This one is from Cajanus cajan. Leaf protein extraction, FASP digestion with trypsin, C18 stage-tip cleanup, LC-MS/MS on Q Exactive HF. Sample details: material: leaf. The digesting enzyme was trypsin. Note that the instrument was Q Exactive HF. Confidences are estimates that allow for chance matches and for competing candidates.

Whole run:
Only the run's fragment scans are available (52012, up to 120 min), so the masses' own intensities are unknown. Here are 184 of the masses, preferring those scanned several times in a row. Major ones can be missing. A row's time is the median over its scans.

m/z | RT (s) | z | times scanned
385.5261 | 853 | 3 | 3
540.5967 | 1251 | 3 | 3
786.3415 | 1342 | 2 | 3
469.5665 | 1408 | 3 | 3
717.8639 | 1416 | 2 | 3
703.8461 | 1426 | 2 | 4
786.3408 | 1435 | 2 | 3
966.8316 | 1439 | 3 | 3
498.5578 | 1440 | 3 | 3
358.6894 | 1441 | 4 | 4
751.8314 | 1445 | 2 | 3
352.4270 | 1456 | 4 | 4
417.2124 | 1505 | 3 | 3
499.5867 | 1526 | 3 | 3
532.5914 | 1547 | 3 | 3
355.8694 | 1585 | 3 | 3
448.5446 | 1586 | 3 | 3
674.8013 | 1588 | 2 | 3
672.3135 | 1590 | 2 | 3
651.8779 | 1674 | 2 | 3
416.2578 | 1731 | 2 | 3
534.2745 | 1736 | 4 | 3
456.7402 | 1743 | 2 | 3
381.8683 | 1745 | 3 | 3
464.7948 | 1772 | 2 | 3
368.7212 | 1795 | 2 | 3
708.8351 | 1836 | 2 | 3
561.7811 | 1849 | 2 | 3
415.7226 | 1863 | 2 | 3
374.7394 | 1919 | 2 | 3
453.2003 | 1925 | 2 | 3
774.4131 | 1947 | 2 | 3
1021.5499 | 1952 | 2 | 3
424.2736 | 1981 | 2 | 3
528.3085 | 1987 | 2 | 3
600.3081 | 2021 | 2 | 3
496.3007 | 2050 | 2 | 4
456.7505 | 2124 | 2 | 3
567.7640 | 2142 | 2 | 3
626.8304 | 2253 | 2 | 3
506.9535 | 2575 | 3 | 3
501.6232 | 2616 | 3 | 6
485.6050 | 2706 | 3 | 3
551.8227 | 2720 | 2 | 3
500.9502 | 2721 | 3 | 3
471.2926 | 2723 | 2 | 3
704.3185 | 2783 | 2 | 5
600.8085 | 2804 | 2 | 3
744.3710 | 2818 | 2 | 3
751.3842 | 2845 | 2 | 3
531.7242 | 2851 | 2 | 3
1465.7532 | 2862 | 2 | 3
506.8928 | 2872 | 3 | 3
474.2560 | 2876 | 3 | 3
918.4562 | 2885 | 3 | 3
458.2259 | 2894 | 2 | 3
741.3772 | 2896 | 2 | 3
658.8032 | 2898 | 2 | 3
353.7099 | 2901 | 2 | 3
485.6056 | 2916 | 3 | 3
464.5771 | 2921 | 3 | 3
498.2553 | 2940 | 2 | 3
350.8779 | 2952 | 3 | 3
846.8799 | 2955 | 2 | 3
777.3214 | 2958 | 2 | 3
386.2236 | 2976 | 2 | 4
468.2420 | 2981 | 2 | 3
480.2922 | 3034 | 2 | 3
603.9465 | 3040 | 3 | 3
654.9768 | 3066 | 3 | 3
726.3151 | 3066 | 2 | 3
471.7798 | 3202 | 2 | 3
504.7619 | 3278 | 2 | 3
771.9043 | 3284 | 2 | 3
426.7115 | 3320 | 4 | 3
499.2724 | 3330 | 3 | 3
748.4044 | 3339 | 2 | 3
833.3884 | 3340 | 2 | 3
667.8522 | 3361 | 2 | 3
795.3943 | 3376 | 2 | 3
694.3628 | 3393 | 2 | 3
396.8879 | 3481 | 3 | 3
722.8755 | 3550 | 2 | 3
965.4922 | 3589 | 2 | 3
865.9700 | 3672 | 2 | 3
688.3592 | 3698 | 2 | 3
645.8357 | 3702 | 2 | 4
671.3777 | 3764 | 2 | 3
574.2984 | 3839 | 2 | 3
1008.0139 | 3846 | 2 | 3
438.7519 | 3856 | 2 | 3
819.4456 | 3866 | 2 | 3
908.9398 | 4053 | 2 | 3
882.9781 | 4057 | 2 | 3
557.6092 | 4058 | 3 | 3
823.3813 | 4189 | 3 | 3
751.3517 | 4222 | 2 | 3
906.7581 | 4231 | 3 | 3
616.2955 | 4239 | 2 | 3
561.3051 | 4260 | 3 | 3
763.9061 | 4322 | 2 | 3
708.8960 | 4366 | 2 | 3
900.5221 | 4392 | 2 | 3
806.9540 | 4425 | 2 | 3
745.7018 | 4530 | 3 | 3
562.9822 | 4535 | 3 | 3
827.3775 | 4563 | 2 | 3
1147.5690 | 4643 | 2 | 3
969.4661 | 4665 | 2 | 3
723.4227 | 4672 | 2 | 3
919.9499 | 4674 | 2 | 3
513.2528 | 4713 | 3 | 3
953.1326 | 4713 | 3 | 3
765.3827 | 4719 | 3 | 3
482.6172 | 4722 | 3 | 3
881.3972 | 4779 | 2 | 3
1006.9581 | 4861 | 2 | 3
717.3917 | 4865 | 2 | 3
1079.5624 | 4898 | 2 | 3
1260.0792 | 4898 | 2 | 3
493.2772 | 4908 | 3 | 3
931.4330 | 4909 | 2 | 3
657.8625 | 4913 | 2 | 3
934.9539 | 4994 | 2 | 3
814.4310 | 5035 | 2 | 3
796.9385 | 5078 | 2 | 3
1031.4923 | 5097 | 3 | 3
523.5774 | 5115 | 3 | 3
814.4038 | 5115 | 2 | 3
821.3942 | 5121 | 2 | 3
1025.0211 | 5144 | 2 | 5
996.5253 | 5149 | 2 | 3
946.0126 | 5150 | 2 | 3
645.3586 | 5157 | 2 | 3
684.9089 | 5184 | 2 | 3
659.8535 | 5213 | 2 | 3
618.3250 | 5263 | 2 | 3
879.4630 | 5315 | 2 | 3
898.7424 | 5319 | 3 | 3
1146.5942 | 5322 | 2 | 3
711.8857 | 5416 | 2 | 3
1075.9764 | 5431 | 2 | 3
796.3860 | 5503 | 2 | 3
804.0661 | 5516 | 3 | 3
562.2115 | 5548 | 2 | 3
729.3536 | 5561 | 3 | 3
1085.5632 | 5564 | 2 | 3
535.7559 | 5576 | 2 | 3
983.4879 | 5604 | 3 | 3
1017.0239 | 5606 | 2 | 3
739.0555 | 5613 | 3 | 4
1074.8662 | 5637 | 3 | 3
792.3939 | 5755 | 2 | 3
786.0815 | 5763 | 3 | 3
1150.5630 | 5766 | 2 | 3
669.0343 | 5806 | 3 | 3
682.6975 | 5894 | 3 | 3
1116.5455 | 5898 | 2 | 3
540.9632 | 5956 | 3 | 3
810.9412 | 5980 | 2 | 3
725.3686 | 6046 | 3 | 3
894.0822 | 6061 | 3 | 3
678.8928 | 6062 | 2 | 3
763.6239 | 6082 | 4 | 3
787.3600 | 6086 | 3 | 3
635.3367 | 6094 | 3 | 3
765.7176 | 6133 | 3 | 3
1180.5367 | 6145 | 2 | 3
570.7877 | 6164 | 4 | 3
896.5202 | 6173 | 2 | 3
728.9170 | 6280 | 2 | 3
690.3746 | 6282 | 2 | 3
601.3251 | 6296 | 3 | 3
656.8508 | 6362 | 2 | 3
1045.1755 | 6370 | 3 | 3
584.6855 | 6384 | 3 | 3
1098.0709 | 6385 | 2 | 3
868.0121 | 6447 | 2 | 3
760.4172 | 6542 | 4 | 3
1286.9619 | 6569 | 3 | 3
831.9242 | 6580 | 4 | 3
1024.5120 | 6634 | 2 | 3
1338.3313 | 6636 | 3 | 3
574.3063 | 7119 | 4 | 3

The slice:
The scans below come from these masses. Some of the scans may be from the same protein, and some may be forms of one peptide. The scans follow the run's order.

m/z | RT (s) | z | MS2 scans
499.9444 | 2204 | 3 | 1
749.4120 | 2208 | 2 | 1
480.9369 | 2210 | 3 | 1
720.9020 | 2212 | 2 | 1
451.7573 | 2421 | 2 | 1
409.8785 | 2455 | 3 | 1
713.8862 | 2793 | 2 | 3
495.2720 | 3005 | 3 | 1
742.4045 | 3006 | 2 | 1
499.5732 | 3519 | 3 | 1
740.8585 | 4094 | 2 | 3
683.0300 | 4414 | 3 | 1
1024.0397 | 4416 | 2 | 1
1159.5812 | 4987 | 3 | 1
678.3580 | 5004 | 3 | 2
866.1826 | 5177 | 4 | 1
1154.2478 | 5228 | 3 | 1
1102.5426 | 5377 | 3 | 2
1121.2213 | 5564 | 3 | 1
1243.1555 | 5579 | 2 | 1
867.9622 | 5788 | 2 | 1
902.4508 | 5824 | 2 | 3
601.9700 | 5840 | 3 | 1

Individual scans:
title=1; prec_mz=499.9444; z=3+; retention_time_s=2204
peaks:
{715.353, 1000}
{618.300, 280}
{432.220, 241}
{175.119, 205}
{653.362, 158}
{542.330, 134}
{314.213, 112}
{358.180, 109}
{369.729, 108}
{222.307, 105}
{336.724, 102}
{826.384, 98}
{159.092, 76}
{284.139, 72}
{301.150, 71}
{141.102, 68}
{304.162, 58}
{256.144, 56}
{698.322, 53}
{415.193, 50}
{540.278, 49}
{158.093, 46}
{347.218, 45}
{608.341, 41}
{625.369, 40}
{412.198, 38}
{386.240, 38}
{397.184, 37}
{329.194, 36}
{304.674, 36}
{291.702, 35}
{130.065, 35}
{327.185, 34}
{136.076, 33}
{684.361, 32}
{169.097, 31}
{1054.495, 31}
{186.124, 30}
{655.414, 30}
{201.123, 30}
Fragment ions:
175.12	y1
304.16	y2
432.22	y3
618.30	y4
715.35	y5
358.18	y5++
542.33	b4
655.41	b5
158.09	y1-NH3
415.19	y3-NH3
698.32	y5-NH3
826.38	y6-NH3
1054.50	y8-NH3
684.36	y10-NH3++
256.14	int PW-CO
284.14	int PW
301.15	int K(cam)D
412.20	int QPW
159.09	immonium W
Possible peptides:
  LKK(cam)DIQPWQER, 0.35
  LK(cam)KDIQPWQER, 0.35

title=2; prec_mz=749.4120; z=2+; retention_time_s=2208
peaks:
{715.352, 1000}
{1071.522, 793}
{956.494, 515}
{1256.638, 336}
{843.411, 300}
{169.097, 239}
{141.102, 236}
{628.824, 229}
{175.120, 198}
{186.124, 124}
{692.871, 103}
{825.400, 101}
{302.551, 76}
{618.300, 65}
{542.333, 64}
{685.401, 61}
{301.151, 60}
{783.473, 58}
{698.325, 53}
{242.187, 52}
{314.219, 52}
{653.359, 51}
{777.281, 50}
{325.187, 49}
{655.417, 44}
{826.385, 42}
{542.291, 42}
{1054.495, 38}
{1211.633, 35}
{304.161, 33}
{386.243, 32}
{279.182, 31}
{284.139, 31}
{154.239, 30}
Fragment ions:
175.12	y1
304.16	y2
618.30	y4
715.35	y5
843.41	y6
956.49	y7
1071.52	y8
1256.64	y9
628.82	y9++
692.87	y10++
242.19	b2
542.33	b4
655.42	b5
783.47	b6
698.33	y5-NH3
825.40	y6-H2O
826.39	y6-NH3
1054.50	y8-NH3
284.14	int PW
301.15	int K(cam)D
314.22	int KK(cam)
542.29	int K(cam)DIQ
Possible peptides:
  LKK(cam)DIQPWQER, 0.75

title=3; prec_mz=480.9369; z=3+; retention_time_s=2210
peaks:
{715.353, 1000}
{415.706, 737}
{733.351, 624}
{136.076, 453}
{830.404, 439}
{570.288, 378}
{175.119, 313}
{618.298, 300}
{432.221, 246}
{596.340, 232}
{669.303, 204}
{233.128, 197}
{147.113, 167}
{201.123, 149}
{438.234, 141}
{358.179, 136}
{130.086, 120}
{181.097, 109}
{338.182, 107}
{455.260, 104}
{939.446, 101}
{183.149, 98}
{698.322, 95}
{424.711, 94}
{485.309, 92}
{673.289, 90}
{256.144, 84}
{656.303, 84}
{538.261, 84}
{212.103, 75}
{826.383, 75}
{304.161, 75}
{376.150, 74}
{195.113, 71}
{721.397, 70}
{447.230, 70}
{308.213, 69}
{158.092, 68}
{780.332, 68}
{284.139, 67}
Fragment ions:
175.12	y1
304.16	y2
432.22	y3
618.30	y4
715.35	y5
358.18	y5++
485.31	b4
158.09	y1-NH3
698.32	y5-NH3
826.38	y6-NH3
Possible peptides:
  LKKDIQPWQER, 0.99

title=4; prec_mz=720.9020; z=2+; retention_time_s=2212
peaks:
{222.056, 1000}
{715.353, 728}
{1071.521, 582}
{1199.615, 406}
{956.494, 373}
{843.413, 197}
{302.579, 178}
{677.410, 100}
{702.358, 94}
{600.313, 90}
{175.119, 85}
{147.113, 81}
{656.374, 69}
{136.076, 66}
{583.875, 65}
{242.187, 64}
Fragment ions:
175.12	y1
715.35	y5
843.41	y6
956.49	y7
1071.52	y8
1199.62	y9
600.31	y9++
242.19	b2
Possible peptides:
  LKKDIQPWQER, 0.99

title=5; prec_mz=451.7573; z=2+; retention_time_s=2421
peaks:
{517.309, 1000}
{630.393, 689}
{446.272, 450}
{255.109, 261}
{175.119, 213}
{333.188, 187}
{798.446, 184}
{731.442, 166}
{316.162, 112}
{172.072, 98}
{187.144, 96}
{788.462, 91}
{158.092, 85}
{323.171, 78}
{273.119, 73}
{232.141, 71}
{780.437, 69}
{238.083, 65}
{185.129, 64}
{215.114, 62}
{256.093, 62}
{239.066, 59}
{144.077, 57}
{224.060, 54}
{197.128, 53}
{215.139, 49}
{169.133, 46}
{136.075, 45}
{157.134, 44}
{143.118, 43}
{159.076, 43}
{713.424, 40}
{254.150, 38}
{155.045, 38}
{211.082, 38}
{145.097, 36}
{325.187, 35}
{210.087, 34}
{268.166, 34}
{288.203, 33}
Fragment ions:
175.12	y1
232.14	y2
333.19	y3
446.27	y4
517.31	y5
630.39	y6
731.44	y7
788.46	y8
172.07	b2
273.12	b3
158.09	y1-NH3
215.11	y2-NH3
316.16	y3-NH3
713.42	y7-H2O
155.05	b2-NH3
255.11	b3-H2O
256.09	b3-NH3
144.08	a2
157.13	int LA-CO
159.08	int GT
185.13	int LA
187.14	int TL-CO
197.13	int TL-H2O
215.14	int TL
Possible peptides:
  NGTLALTGR, 0.99

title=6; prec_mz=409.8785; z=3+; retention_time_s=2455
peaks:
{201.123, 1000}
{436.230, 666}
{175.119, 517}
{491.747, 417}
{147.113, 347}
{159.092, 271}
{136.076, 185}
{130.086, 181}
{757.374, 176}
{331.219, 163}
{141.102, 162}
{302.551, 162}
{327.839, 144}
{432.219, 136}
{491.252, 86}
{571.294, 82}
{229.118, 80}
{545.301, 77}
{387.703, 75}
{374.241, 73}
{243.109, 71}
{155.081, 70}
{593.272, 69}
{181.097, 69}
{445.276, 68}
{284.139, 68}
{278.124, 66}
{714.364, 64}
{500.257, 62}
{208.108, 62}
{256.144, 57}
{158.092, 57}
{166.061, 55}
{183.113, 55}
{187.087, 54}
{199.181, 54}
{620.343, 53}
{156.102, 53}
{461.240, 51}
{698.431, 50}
Fragment ions:
175.12	y1
331.22	y2
387.70	y5++
436.23	y6++
500.26	y7++
229.12	b2
158.09	y1-NH3
571.29	y4-NH3
757.37	y5-NH3
491.25	y7-H2O++
491.75	y7-NH3++
201.12	a2
256.14	int PW-CO
284.14	int PW
159.09	immonium W
Possible peptides:
  DIQPWQERR, 0.85

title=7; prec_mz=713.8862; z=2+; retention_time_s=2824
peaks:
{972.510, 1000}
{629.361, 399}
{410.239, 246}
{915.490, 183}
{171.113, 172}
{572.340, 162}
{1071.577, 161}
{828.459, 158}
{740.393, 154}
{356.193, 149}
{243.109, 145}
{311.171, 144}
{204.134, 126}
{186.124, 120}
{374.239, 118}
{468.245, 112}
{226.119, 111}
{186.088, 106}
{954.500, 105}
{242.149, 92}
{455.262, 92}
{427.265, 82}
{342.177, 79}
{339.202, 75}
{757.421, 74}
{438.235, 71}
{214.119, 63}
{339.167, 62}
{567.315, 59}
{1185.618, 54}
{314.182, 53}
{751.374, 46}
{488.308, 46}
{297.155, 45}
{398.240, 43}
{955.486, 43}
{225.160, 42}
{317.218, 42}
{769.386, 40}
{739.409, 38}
Fragment ions:
204.13	y2
317.22	y3
374.24	y4
572.34	y6
629.36	y7
757.42	y8
828.46	y9
915.49	y10
972.51	y11
1071.58	y12
1185.62	y13
171.11	b2
242.15	b3
356.19	b4
455.26	b5
186.12	y2-H2O
739.41	y8-H2O
740.39	y8-NH3
954.50	y11-H2O
955.49	y11-NH3
339.17	b4-NH3
438.24	b5-NH3
427.27	a5
186.09	int AN
214.12	int NV
243.11	int GAN
342.18	int GANV
Possible peptides:
  LGANVGSAQGPTGLGK, 0.99

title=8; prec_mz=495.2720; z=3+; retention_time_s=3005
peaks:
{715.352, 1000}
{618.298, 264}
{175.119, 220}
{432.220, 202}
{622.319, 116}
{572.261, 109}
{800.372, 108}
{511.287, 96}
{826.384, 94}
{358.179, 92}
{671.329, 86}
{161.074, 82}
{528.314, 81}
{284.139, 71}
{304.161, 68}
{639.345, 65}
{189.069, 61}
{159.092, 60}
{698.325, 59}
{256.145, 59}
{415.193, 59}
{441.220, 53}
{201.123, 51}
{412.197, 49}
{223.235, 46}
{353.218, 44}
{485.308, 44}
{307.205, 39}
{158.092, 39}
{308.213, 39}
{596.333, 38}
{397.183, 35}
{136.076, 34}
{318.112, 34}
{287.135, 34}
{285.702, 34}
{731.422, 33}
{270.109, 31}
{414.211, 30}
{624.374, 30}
Fragment ions:
175.12	y1
304.16	y2
432.22	y3
618.30	y4
715.35	y5
358.18	y5++
528.31	b4
158.09	y1-NH3
287.14	y2-NH3
414.21	y3-H2O
415.19	y3-NH3
698.33	y5-NH3
826.38	y6-NH3
511.29	b4-NH3
256.15	b4-NH3++
624.37	b5-NH3
284.14	int PW
412.20	int QPW
159.09	immonium W
Possible peptides:
  LKK(carb)DIQPWQER, 0.35
  LK(carb)KDIQPWQER, 0.30
  (carb)-LKKDIQPWQER, 0.20

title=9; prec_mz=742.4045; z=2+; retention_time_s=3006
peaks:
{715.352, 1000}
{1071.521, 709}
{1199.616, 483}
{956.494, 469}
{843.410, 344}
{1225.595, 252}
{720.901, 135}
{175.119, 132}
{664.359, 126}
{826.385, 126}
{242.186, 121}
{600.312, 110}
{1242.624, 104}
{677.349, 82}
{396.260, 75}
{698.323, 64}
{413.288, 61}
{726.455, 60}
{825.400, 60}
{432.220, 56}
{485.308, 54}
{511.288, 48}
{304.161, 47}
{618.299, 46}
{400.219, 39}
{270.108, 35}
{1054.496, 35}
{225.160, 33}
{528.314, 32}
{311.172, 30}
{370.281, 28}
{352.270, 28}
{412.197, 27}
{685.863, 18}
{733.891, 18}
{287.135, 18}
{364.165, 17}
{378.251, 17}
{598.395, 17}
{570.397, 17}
Relative to scan 4, the neutral mass is about 43.00 Da heavier. The peaks in common include that scan's b2, y1, y5, y6, y7 and y8. Shifted by that mass: scan 4's y9 to 1242.62.
Fragment ions:
175.12	y1
304.16	y2
432.22	y3
618.30	y4
715.35	y5
843.41	y6
956.49	y7
1071.52	y8
1242.62	y9
685.86	y10++
242.19	b2
413.29	b3
528.31	b4
287.14	y2-NH3
698.32	y5-NH3
825.40	y6-H2O
826.39	y6-NH3
1054.50	y8-NH3
1225.60	y9-NH3
677.35	y10-NH3++
225.16	b2-NH3
396.26	b3-NH3
511.29	b4-NH3
733.89	prec-NH3++
400.22	int K(carb)DI
412.20	int QPW
Possible peptides:
  LKK(carb)DIQPWQER, 0.85

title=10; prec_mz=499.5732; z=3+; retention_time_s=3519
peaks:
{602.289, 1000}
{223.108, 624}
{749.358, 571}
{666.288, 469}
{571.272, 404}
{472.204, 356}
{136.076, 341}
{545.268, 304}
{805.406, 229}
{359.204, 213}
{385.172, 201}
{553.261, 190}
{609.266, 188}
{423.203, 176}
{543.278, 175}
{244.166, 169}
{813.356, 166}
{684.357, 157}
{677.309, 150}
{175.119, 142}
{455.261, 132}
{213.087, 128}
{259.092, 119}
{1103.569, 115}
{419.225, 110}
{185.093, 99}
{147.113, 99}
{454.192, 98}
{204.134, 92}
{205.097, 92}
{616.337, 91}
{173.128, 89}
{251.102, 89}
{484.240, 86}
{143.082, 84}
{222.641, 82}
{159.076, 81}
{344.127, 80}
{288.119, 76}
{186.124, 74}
Fragment ions:
175.12	y1
423.20	y3
609.27	y5
666.29	y6
813.36	y7
185.09	b2
472.20	b5
571.27	b6
684.36	b7
359.20	y3-CH4SO
545.27	y5-CH4SO
602.29	y6-CH4SO
749.36	y7-CH4SO
454.19	b5-H2O
553.26	b6-H2O
543.28	a6
288.12	int TGE
385.17	int PTGE
484.24	int PTGEV
Possible peptides:
  SPTGEVIFGGETM(ox)R, 0.99

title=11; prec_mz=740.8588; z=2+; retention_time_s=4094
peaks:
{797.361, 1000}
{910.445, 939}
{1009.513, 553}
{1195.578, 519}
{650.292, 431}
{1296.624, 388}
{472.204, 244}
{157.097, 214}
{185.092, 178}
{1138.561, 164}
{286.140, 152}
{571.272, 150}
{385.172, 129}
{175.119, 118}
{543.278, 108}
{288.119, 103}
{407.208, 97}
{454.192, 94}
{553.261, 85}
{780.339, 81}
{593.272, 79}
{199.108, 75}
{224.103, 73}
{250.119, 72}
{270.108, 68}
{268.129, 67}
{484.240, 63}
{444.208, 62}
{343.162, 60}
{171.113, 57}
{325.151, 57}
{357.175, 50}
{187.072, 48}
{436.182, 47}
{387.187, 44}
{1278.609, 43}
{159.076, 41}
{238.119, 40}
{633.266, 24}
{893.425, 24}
Compared with scan 10, the neutral mass is about 15.99 Da lighter. The peaks in common include scan 10's b2, b5, b6 and y1. Moved by the same mass: scan 10's y3 to 407.21, y5 to 593.27, y6 to 650.29, y7 to 797.36.
Fragment ions:
175.12	y1
407.21	y3
593.27	y5
650.29	y6
797.36	y7
910.45	y8
1009.51	y9
1138.56	y10
1195.58	y11
1296.62	y12
185.09	b2
286.14	b3
343.16	b4
472.20	b5
571.27	b6
633.27	y6-NH3
780.34	y7-NH3
893.43	y8-NH3
1278.61	y12-H2O
268.13	b3-H2O
325.15	b4-H2O
454.19	b5-H2O
553.26	b6-H2O
157.10	a2
444.21	a5
543.28	a6
159.08	int TG
171.11	int PT-CO
187.07	int GE
199.11	int PT
270.11	int TGE-H2O
288.12	int TGE
385.17	int PTGE
387.19	int TGEV
484.24	int PTGEV
Possible peptides:
  SPTGEVIFGGETMR, 0.99

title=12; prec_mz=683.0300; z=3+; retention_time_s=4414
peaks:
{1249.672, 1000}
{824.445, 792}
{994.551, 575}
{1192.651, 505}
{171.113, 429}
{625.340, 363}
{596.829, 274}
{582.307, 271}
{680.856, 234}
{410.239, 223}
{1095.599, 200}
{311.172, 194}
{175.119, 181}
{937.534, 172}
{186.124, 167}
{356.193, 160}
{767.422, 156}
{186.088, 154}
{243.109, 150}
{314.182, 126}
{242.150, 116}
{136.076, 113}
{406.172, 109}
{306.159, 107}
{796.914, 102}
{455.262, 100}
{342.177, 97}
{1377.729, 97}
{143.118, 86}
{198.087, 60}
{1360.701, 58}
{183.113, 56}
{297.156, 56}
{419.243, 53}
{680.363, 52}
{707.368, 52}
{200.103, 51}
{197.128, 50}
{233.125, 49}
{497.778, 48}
Compared with scan 7, the neutral mass is about 620.31 Da heavier. Shared peaks include that scan's b2, b3, b4 and b5. Shifted by that mass: that scan's y2 to 824.45 (y6 here), y3 to 937.53 (y7 here), y4 to 994.55 (y8 here), y6 to 1192.65 (y10 here), y7 to 1249.67 (y11 here).
Fragment ions:
175.12	y1
306.16	y2
419.24	y3
582.31	y4
767.42	y5
824.45	y6
937.53	y7
994.55	y8
497.78	y8++
1095.60	y9
1192.65	y10
596.83	y10++
1249.67	y11
625.34	y11++
1377.73	y12
796.91	y15++
171.11	b2
242.15	b3
356.19	b4
455.26	b5
1360.70	y12-NH3
680.36	y12-H2O++
680.86	y12-NH3++
143.12	a2
186.09	int AN
200.10	int AQ
243.11	int GAN
342.18	int GANV
136.08	immonium Y
Possible peptides:
  LGANVGSAQGPTGLGK(cam)YLMR, 0.90

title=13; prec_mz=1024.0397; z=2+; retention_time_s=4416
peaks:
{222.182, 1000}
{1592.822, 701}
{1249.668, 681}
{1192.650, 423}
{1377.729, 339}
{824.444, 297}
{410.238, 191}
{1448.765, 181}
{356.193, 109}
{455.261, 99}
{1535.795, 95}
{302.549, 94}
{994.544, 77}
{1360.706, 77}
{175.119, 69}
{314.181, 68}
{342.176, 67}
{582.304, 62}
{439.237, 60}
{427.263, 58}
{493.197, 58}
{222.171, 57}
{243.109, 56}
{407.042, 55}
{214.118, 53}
Same neutral mass as scan 12, in a different charge state and at about the same time. Recurring here: that scan's b5, y1, y4, y6, y8, y10, y11 and y12.
Fragment ions:
175.12	y1
582.30	y4
824.44	y6
994.54	y8
1192.65	y10
1249.67	y11
1377.73	y12
1448.77	y13
1535.80	y14
1592.82	y15
356.19	b4
455.26	b5
1360.71	y12-NH3
427.26	a5
214.12	int NV
243.11	int GAN
342.18	int GANV
Possible peptides:
  LGANVGSAQGPTGLGK(cam)YLMR, 0.70

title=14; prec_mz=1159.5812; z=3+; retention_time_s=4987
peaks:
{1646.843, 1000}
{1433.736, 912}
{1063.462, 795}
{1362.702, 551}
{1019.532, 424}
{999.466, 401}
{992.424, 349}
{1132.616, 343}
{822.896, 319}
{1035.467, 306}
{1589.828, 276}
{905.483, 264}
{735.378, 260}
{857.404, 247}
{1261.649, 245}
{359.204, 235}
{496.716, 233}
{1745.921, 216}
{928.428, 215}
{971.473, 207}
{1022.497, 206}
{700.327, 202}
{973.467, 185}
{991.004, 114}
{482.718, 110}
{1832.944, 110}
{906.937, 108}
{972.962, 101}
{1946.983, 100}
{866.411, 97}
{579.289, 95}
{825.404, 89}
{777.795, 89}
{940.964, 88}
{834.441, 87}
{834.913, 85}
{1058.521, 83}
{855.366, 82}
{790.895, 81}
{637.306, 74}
Fragment ions:
359.20	y3
735.38	y6
834.44	y7
905.48	y8
1019.53	y9
1132.62	y10
1261.65	y11
1362.70	y12
1433.74	y13
1589.83	y15
1646.84	y16
1745.92	y17
1832.94	y18
1946.98	y19
855.37	b7
992.42	b8
496.72	b8++
1063.46	b9
637.31	b11++
822.90	b15++
866.41	b16++
972.96	b19++
1022.50	b20++
928.43	b8-CH4SO
999.47	b9-CH4SO
700.33	b13-H2O++
857.40	b16-H2O++
906.94	b17-H2O++
1035.47	a9
973.47	b19++ isotope
Possible peptides:
  RSAEYM(ox)THAPLGSLNSVGGVATEINAVNYVSPR, 0.99

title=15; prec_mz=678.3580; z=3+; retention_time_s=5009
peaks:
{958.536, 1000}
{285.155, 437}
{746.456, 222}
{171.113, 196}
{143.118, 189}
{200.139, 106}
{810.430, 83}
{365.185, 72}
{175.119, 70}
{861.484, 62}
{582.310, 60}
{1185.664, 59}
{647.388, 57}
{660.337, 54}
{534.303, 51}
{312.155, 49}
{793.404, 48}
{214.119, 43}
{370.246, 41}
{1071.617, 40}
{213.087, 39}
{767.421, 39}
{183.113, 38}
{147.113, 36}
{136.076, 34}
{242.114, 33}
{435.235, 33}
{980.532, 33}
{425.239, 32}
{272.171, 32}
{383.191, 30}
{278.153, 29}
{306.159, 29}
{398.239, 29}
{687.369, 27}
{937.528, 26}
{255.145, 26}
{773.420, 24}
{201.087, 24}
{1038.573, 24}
Fragment ions: none
Possible peptides: none found

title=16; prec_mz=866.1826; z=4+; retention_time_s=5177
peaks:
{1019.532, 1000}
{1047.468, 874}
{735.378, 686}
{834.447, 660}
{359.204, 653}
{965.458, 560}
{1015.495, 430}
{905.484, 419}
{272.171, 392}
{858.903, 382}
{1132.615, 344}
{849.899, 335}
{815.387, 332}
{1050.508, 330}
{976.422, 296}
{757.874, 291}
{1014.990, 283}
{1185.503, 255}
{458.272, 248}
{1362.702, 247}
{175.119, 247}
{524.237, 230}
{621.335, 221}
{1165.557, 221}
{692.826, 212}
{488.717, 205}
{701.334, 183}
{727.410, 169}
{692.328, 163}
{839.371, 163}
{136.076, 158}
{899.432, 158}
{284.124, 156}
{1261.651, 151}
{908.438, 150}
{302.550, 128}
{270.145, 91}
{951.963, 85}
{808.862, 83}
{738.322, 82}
Compared with scan 14, this peptide measures about 15.02 Da lighter. The peaks in common include scan 14's y3, y6, y7, y8, y9, y10, y11 and y12. Moved by the same mass, divided by the ion's charge: scan 14's b15++ to 815.39, b16++ to 858.90, b19++ to 965.46, b20++ to 1014.99.
Fragment ions:
175.12	y1
272.17	y2
359.20	y3
458.27	y4
621.34	y5
735.38	y6
834.45	y7
905.48	y8
1019.53	y9
1132.62	y10
1261.65	y11
1362.70	y12
738.32	b6
839.37	b7
976.42	b8
488.72	b8++
1047.47	b9
524.24	b9++
701.33	b13++
757.87	b14++
815.39	b15++
858.90	b16++
908.44	b17++
965.46	b19++
1014.99	b20++
1050.51	b21++
1165.56	b23++
692.33	b13-H2O++
849.90	b16-H2O++
899.43	b17-H2O++
136.08	immonium Y
692.83	b13-H2O++ isotope
1015.50	b20++ isotope
Possible peptides:
  RSAEYMTHAPLGSLN(deam)SVGGVATEINAVNYVSPR, 0.98

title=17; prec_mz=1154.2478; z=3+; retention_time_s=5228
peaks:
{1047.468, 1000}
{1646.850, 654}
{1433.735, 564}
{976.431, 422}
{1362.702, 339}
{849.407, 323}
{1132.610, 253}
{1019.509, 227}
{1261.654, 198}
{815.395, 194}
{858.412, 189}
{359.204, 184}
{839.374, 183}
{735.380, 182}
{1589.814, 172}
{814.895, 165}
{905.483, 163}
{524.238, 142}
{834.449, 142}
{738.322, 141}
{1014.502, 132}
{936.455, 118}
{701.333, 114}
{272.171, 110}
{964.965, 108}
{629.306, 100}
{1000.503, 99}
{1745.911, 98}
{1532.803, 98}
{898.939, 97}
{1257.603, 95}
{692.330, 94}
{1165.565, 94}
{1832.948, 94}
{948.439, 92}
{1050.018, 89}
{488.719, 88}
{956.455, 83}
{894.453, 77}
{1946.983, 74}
Relative to scan 16, the neutral mass is about 0.98 Da lighter. Recurring here: that scan's y2, y3, y6, y7, y8, y10, y11 and y12. Moved by the same mass, divided by the ion's charge: that scan's b15++ to 814.90, b16++ to 858.41, b19++ to 964.97, b20++ to 1014.50, b21++ to 1050.02.
Fragment ions:
272.17	y2
359.20	y3
735.38	y6
834.45	y7
905.48	y8
1132.61	y10
1261.65	y11
1362.70	y12
1433.74	y13
1532.80	y14
1589.81	y15
1646.85	y16
1745.91	y17
1832.95	y18
1946.98	y19
738.32	b6
839.37	b7
976.43	b8
488.72	b8++
1047.47	b9
524.24	b9++
1257.60	b11
629.31	b11++
701.33	b13++
814.90	b15++
858.41	b16++
936.46	b18++
964.97	b19++
1014.50	b20++
1050.02	b21++
692.33	b13-H2O++
849.41	b16-H2O++
898.94	b17-H2O++
956.46	b19-NH3++
948.44	a8
815.40	b15++ isotope
Possible peptides:
  RSAEYMTHAPLGSLNSVGGVATEINAVNYVSPR, 0.99

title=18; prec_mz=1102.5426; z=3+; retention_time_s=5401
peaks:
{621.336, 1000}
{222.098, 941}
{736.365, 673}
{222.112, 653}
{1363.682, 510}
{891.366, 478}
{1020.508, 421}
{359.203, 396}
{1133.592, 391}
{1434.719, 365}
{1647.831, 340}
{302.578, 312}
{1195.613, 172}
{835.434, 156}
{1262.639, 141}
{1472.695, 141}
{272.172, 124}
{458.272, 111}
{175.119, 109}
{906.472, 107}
Relative to scan 16, the neutral mass is about 156.10 Da lighter. Recurring here: that scan's y1, y2, y3, y4 and y5. Shifted by that mass: that scan's b9 to 891.37 (b8 here).
Fragment ions:
175.12	y1
272.17	y2
359.20	y3
458.27	y4
621.34	y5
736.37	y6
835.43	y7
906.47	y8
1020.51	y9
1133.59	y10
1262.64	y11
1363.68	y12
1434.72	y13
1647.83	y16
891.37	b8
1472.70	b14
Possible peptides:
  SAEYMTHAPLGSLNSVGGVATEINAVN(deam)YVSPR, 0.99

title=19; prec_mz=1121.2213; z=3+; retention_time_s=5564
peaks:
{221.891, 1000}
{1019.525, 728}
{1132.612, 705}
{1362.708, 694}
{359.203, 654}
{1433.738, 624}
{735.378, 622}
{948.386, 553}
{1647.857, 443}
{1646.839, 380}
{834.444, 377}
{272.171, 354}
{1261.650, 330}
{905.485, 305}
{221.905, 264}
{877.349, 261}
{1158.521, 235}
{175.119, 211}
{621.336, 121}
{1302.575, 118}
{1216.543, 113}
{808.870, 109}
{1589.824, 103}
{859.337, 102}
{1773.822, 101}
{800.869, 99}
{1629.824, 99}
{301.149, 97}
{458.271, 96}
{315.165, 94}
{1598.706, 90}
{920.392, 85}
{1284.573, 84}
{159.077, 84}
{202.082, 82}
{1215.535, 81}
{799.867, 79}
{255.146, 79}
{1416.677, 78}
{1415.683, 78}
Compared with scan 18, the neutral mass is about 56.04 Da heavier. Recurring here: that scan's y1, y2, y3, y4 and y5.
Fragment ions:
175.12	y1
272.17	y2
359.20	y3
458.27	y4
621.34	y5
735.38	y6
834.44	y7
905.49	y8
1019.53	y9
1132.61	y10
1261.65	y11
1362.71	y12
1433.74	y13
1589.82	y15
1646.84	y16
159.08	b2
877.35	b7
948.39	b8
1158.52	b10
1215.54	b11
1302.58	b12
808.87	b15++
255.15	y2-NH3
1629.82	y16-NH3
859.34	b7-H2O
1284.57	b12-H2O
1598.71	b15-H2O
799.87	b15-H2O++
920.39	a8
202.08	int NS
301.15	int NSV
315.17	int SLN
1216.54	b11 isotope
1647.86	y16 isotope
Possible peptides:
  SAEYMTH(cam)APLGSLNSVGGVATEINAVNYVSPR, 0.65
  SAE(cam)YMTHAPLGSLNSVGGVATEINAVNYVSPR, 0.05

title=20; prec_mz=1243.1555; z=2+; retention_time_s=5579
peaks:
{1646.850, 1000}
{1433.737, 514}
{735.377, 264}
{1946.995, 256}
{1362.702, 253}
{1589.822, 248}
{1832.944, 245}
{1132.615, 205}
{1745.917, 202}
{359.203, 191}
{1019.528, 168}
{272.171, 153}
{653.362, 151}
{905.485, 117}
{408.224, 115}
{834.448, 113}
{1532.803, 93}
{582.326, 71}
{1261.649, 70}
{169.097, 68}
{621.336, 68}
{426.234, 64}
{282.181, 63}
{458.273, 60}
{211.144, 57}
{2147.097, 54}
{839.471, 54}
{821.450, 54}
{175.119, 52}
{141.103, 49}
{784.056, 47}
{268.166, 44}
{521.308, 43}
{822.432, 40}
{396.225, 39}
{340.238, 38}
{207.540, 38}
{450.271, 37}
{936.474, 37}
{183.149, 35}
Against scan 17, the neutral mass is about 975.43 Da lighter. Shared peaks include scan 17's y12, y13, y14, y15, y16, y17, y18 and y19. Moved by the same mass: that scan's b11 to 282.18 (b3 here).
Fragment ions:
175.12	y1
272.17	y2
359.20	y3
458.27	y4
621.34	y5
735.38	y6
834.45	y7
905.49	y8
1019.53	y9
1132.62	y10
1261.65	y11
1362.70	y12
1433.74	y13
1532.80	y14
1589.82	y15
1646.85	y16
1745.92	y17
1832.94	y18
1947.00	y19
2147.10	y21
169.10	b2
282.18	b3
426.23	b5
653.36	b7
408.22	b5-H2O
521.31	b6-H2O
821.45	b9-H2O
822.43	b9-NH3
936.47	b11-NH3
141.10	a2
183.15	int PL-CO
211.14	int PL
268.17	int PLG
582.33	int PLGSLN
Possible peptides:
  APLGSLNSVGGVATEINAVNYVSPR, 0.99

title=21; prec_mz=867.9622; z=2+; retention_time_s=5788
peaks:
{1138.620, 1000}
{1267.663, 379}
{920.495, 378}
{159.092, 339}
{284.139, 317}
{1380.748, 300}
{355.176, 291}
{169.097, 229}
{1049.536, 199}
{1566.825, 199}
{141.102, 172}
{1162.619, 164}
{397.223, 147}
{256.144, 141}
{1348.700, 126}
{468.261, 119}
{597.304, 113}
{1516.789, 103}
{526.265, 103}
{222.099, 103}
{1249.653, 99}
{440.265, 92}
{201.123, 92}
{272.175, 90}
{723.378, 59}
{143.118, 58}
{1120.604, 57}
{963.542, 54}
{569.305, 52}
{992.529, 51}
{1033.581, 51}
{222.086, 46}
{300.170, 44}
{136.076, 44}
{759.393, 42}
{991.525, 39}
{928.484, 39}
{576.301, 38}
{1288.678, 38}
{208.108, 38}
Fragment ions:
928.48	y9
1138.62	y11
1267.66	y12
1380.75	y13
1566.83	y14
169.10	b2
355.18	b3
468.26	b4
597.30	b5
963.54	b8
1288.68	b12
1516.79	b14
201.12	y2-H2O
1120.60	y11-H2O
1249.65	y12-H2O
141.10	a2
440.27	a4
569.31	a5
256.14	int PW-CO
272.18	int WL-CO
284.14	int PW
300.17	int WL
397.22	int PWL
526.27	int PWLE
159.09	immonium W
Possible peptides:
  APWLEPLRGPNGLDLS, 0.99

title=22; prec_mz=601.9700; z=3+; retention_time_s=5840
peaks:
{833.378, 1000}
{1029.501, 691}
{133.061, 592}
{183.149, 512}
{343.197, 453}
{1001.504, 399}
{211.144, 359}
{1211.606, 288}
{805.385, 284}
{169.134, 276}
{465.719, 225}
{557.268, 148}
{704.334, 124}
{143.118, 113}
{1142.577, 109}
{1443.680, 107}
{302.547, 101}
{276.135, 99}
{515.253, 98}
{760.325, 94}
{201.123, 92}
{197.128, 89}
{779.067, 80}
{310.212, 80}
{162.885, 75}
Fragment ions:
133.06	y1
343.20	y3
557.27	b5
704.33	b6
833.38	b7
465.72	b8++
1029.50	b9
515.25	b9++
1142.58	b10
1211.61	b11-H2O
1443.68	b13-H2O
143.12	a2
805.39	a7
1001.50	a9
169.13	int PV-CO
183.15	int PL-CO
197.13	int PV
201.12	int LS
211.14	int PL
310.21	int PVL
Possible peptides:
  GIDRDFEPVLSMTPLN, 0.99

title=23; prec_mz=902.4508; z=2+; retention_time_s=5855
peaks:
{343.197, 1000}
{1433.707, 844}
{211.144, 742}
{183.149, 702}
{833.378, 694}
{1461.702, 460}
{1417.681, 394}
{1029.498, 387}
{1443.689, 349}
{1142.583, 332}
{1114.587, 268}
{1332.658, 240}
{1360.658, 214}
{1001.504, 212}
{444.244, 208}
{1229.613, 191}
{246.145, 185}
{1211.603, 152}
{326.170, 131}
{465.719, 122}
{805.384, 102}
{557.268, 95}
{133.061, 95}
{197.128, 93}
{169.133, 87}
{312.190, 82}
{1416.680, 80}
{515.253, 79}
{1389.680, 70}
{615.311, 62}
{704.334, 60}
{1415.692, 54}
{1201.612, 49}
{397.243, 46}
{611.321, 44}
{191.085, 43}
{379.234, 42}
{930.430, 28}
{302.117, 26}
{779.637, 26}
The same neutral mass as scan 22, at another charge and at about the same time. Recurring here: that scan's b6, b7, b8++, b9, b9++, b10, y1 and y3.
Fragment ions:
133.06	y1
246.15	y2
343.20	y3
444.24	y4
557.27	b5
704.33	b6
833.38	b7
930.43	b8
465.72	b8++
1029.50	b9
515.25	b9++
1142.58	b10
1229.61	b11
615.31	b11++
1360.66	b12
1461.70	b13
326.17	y3-NH3
1211.60	b11-H2O
1443.69	b13-H2O
805.38	a7
1001.50	a9
1114.59	a10
1201.61	a11
1332.66	a12
1433.71	a13
169.13	int PV-CO
183.15	int PL-CO
197.13	int PV
211.14	int PL
312.19	int TPL
397.24	int PVLS
Possible peptides:
  GIDRDFEPVLSMTPLN, 0.99

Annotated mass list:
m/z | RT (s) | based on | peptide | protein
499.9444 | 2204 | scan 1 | LKK(cam)DIQPWQER (only a guess) | psbC, if the peptide is right
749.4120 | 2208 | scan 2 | LKK(cam)DIQPWQER (uncertain) | psbC, if the peptide is right
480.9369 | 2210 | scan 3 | LKKDIQPWQER | psbC
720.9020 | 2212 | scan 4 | LKKDIQPWQER | psbC
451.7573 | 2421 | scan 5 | NGTLALTGR | psbC
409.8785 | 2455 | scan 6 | DIQPWQERR | psbC
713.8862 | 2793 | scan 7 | LGANVGSAQGPTGLGK | psbC
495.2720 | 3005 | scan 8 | LKK(carb)DIQPWQER (site uncertain) | psbC
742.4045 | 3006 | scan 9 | LKK(carb)DIQPWQER | psbC
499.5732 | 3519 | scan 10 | SPTGEVIFGGETM(ox)R | psbC
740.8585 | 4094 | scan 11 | SPTGEVIFGGETMR | psbC
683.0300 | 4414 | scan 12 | LGANVGSAQGPTGLGK(cam)YLMR | psbC
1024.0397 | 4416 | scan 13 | LGANVGSAQGPTGLGK(cam)YLMR (uncertain) | psbC, if the peptide is right
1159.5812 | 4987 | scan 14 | RSAEYM(ox)THAPLGSLNSVGGVATEINAVNYVSPR | psbC
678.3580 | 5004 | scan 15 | unknown | -
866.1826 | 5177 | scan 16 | RSAEYMTHAPLGSLN(deam)SVGGVATEINAVNYVSPR | psbC
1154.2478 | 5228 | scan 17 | RSAEYMTHAPLGSLNSVGGVATEINAVNYVSPR | psbC
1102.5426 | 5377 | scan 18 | SAEYMTHAPLGSLNSVGGVATEINAVN(deam)YVSPR | psbC
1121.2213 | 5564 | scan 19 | SAEYMTH(cam)APLGSLNSVGGVATEINAVNYVSPR (uncertain) | psbC, if the peptide is right
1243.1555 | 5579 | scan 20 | APLGSLNSVGGVATEINAVNYVSPR | psbC
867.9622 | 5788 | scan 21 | APWLEPLRGPNGLDLS | psbC
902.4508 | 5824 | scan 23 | GIDRDFEPVLSMTPLN | psbC
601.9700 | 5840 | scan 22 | GIDRDFEPVLSMTPLN | psbC

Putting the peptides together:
- Scans 3, 4, 5, 6, 7, 8, 9, 10, 11, 12, 14, 16, 17, 18, 20, 21, 22 and 23: 11 peptides of Photosystem II CP43 reaction center protein (psbC, A0A1D8DAU6). These scans cover residues 28-36, 334-367, 373-388, 390-433 and 468-483 of its 483 residues. Scans 1, 2, 13 and 19 may belong here too.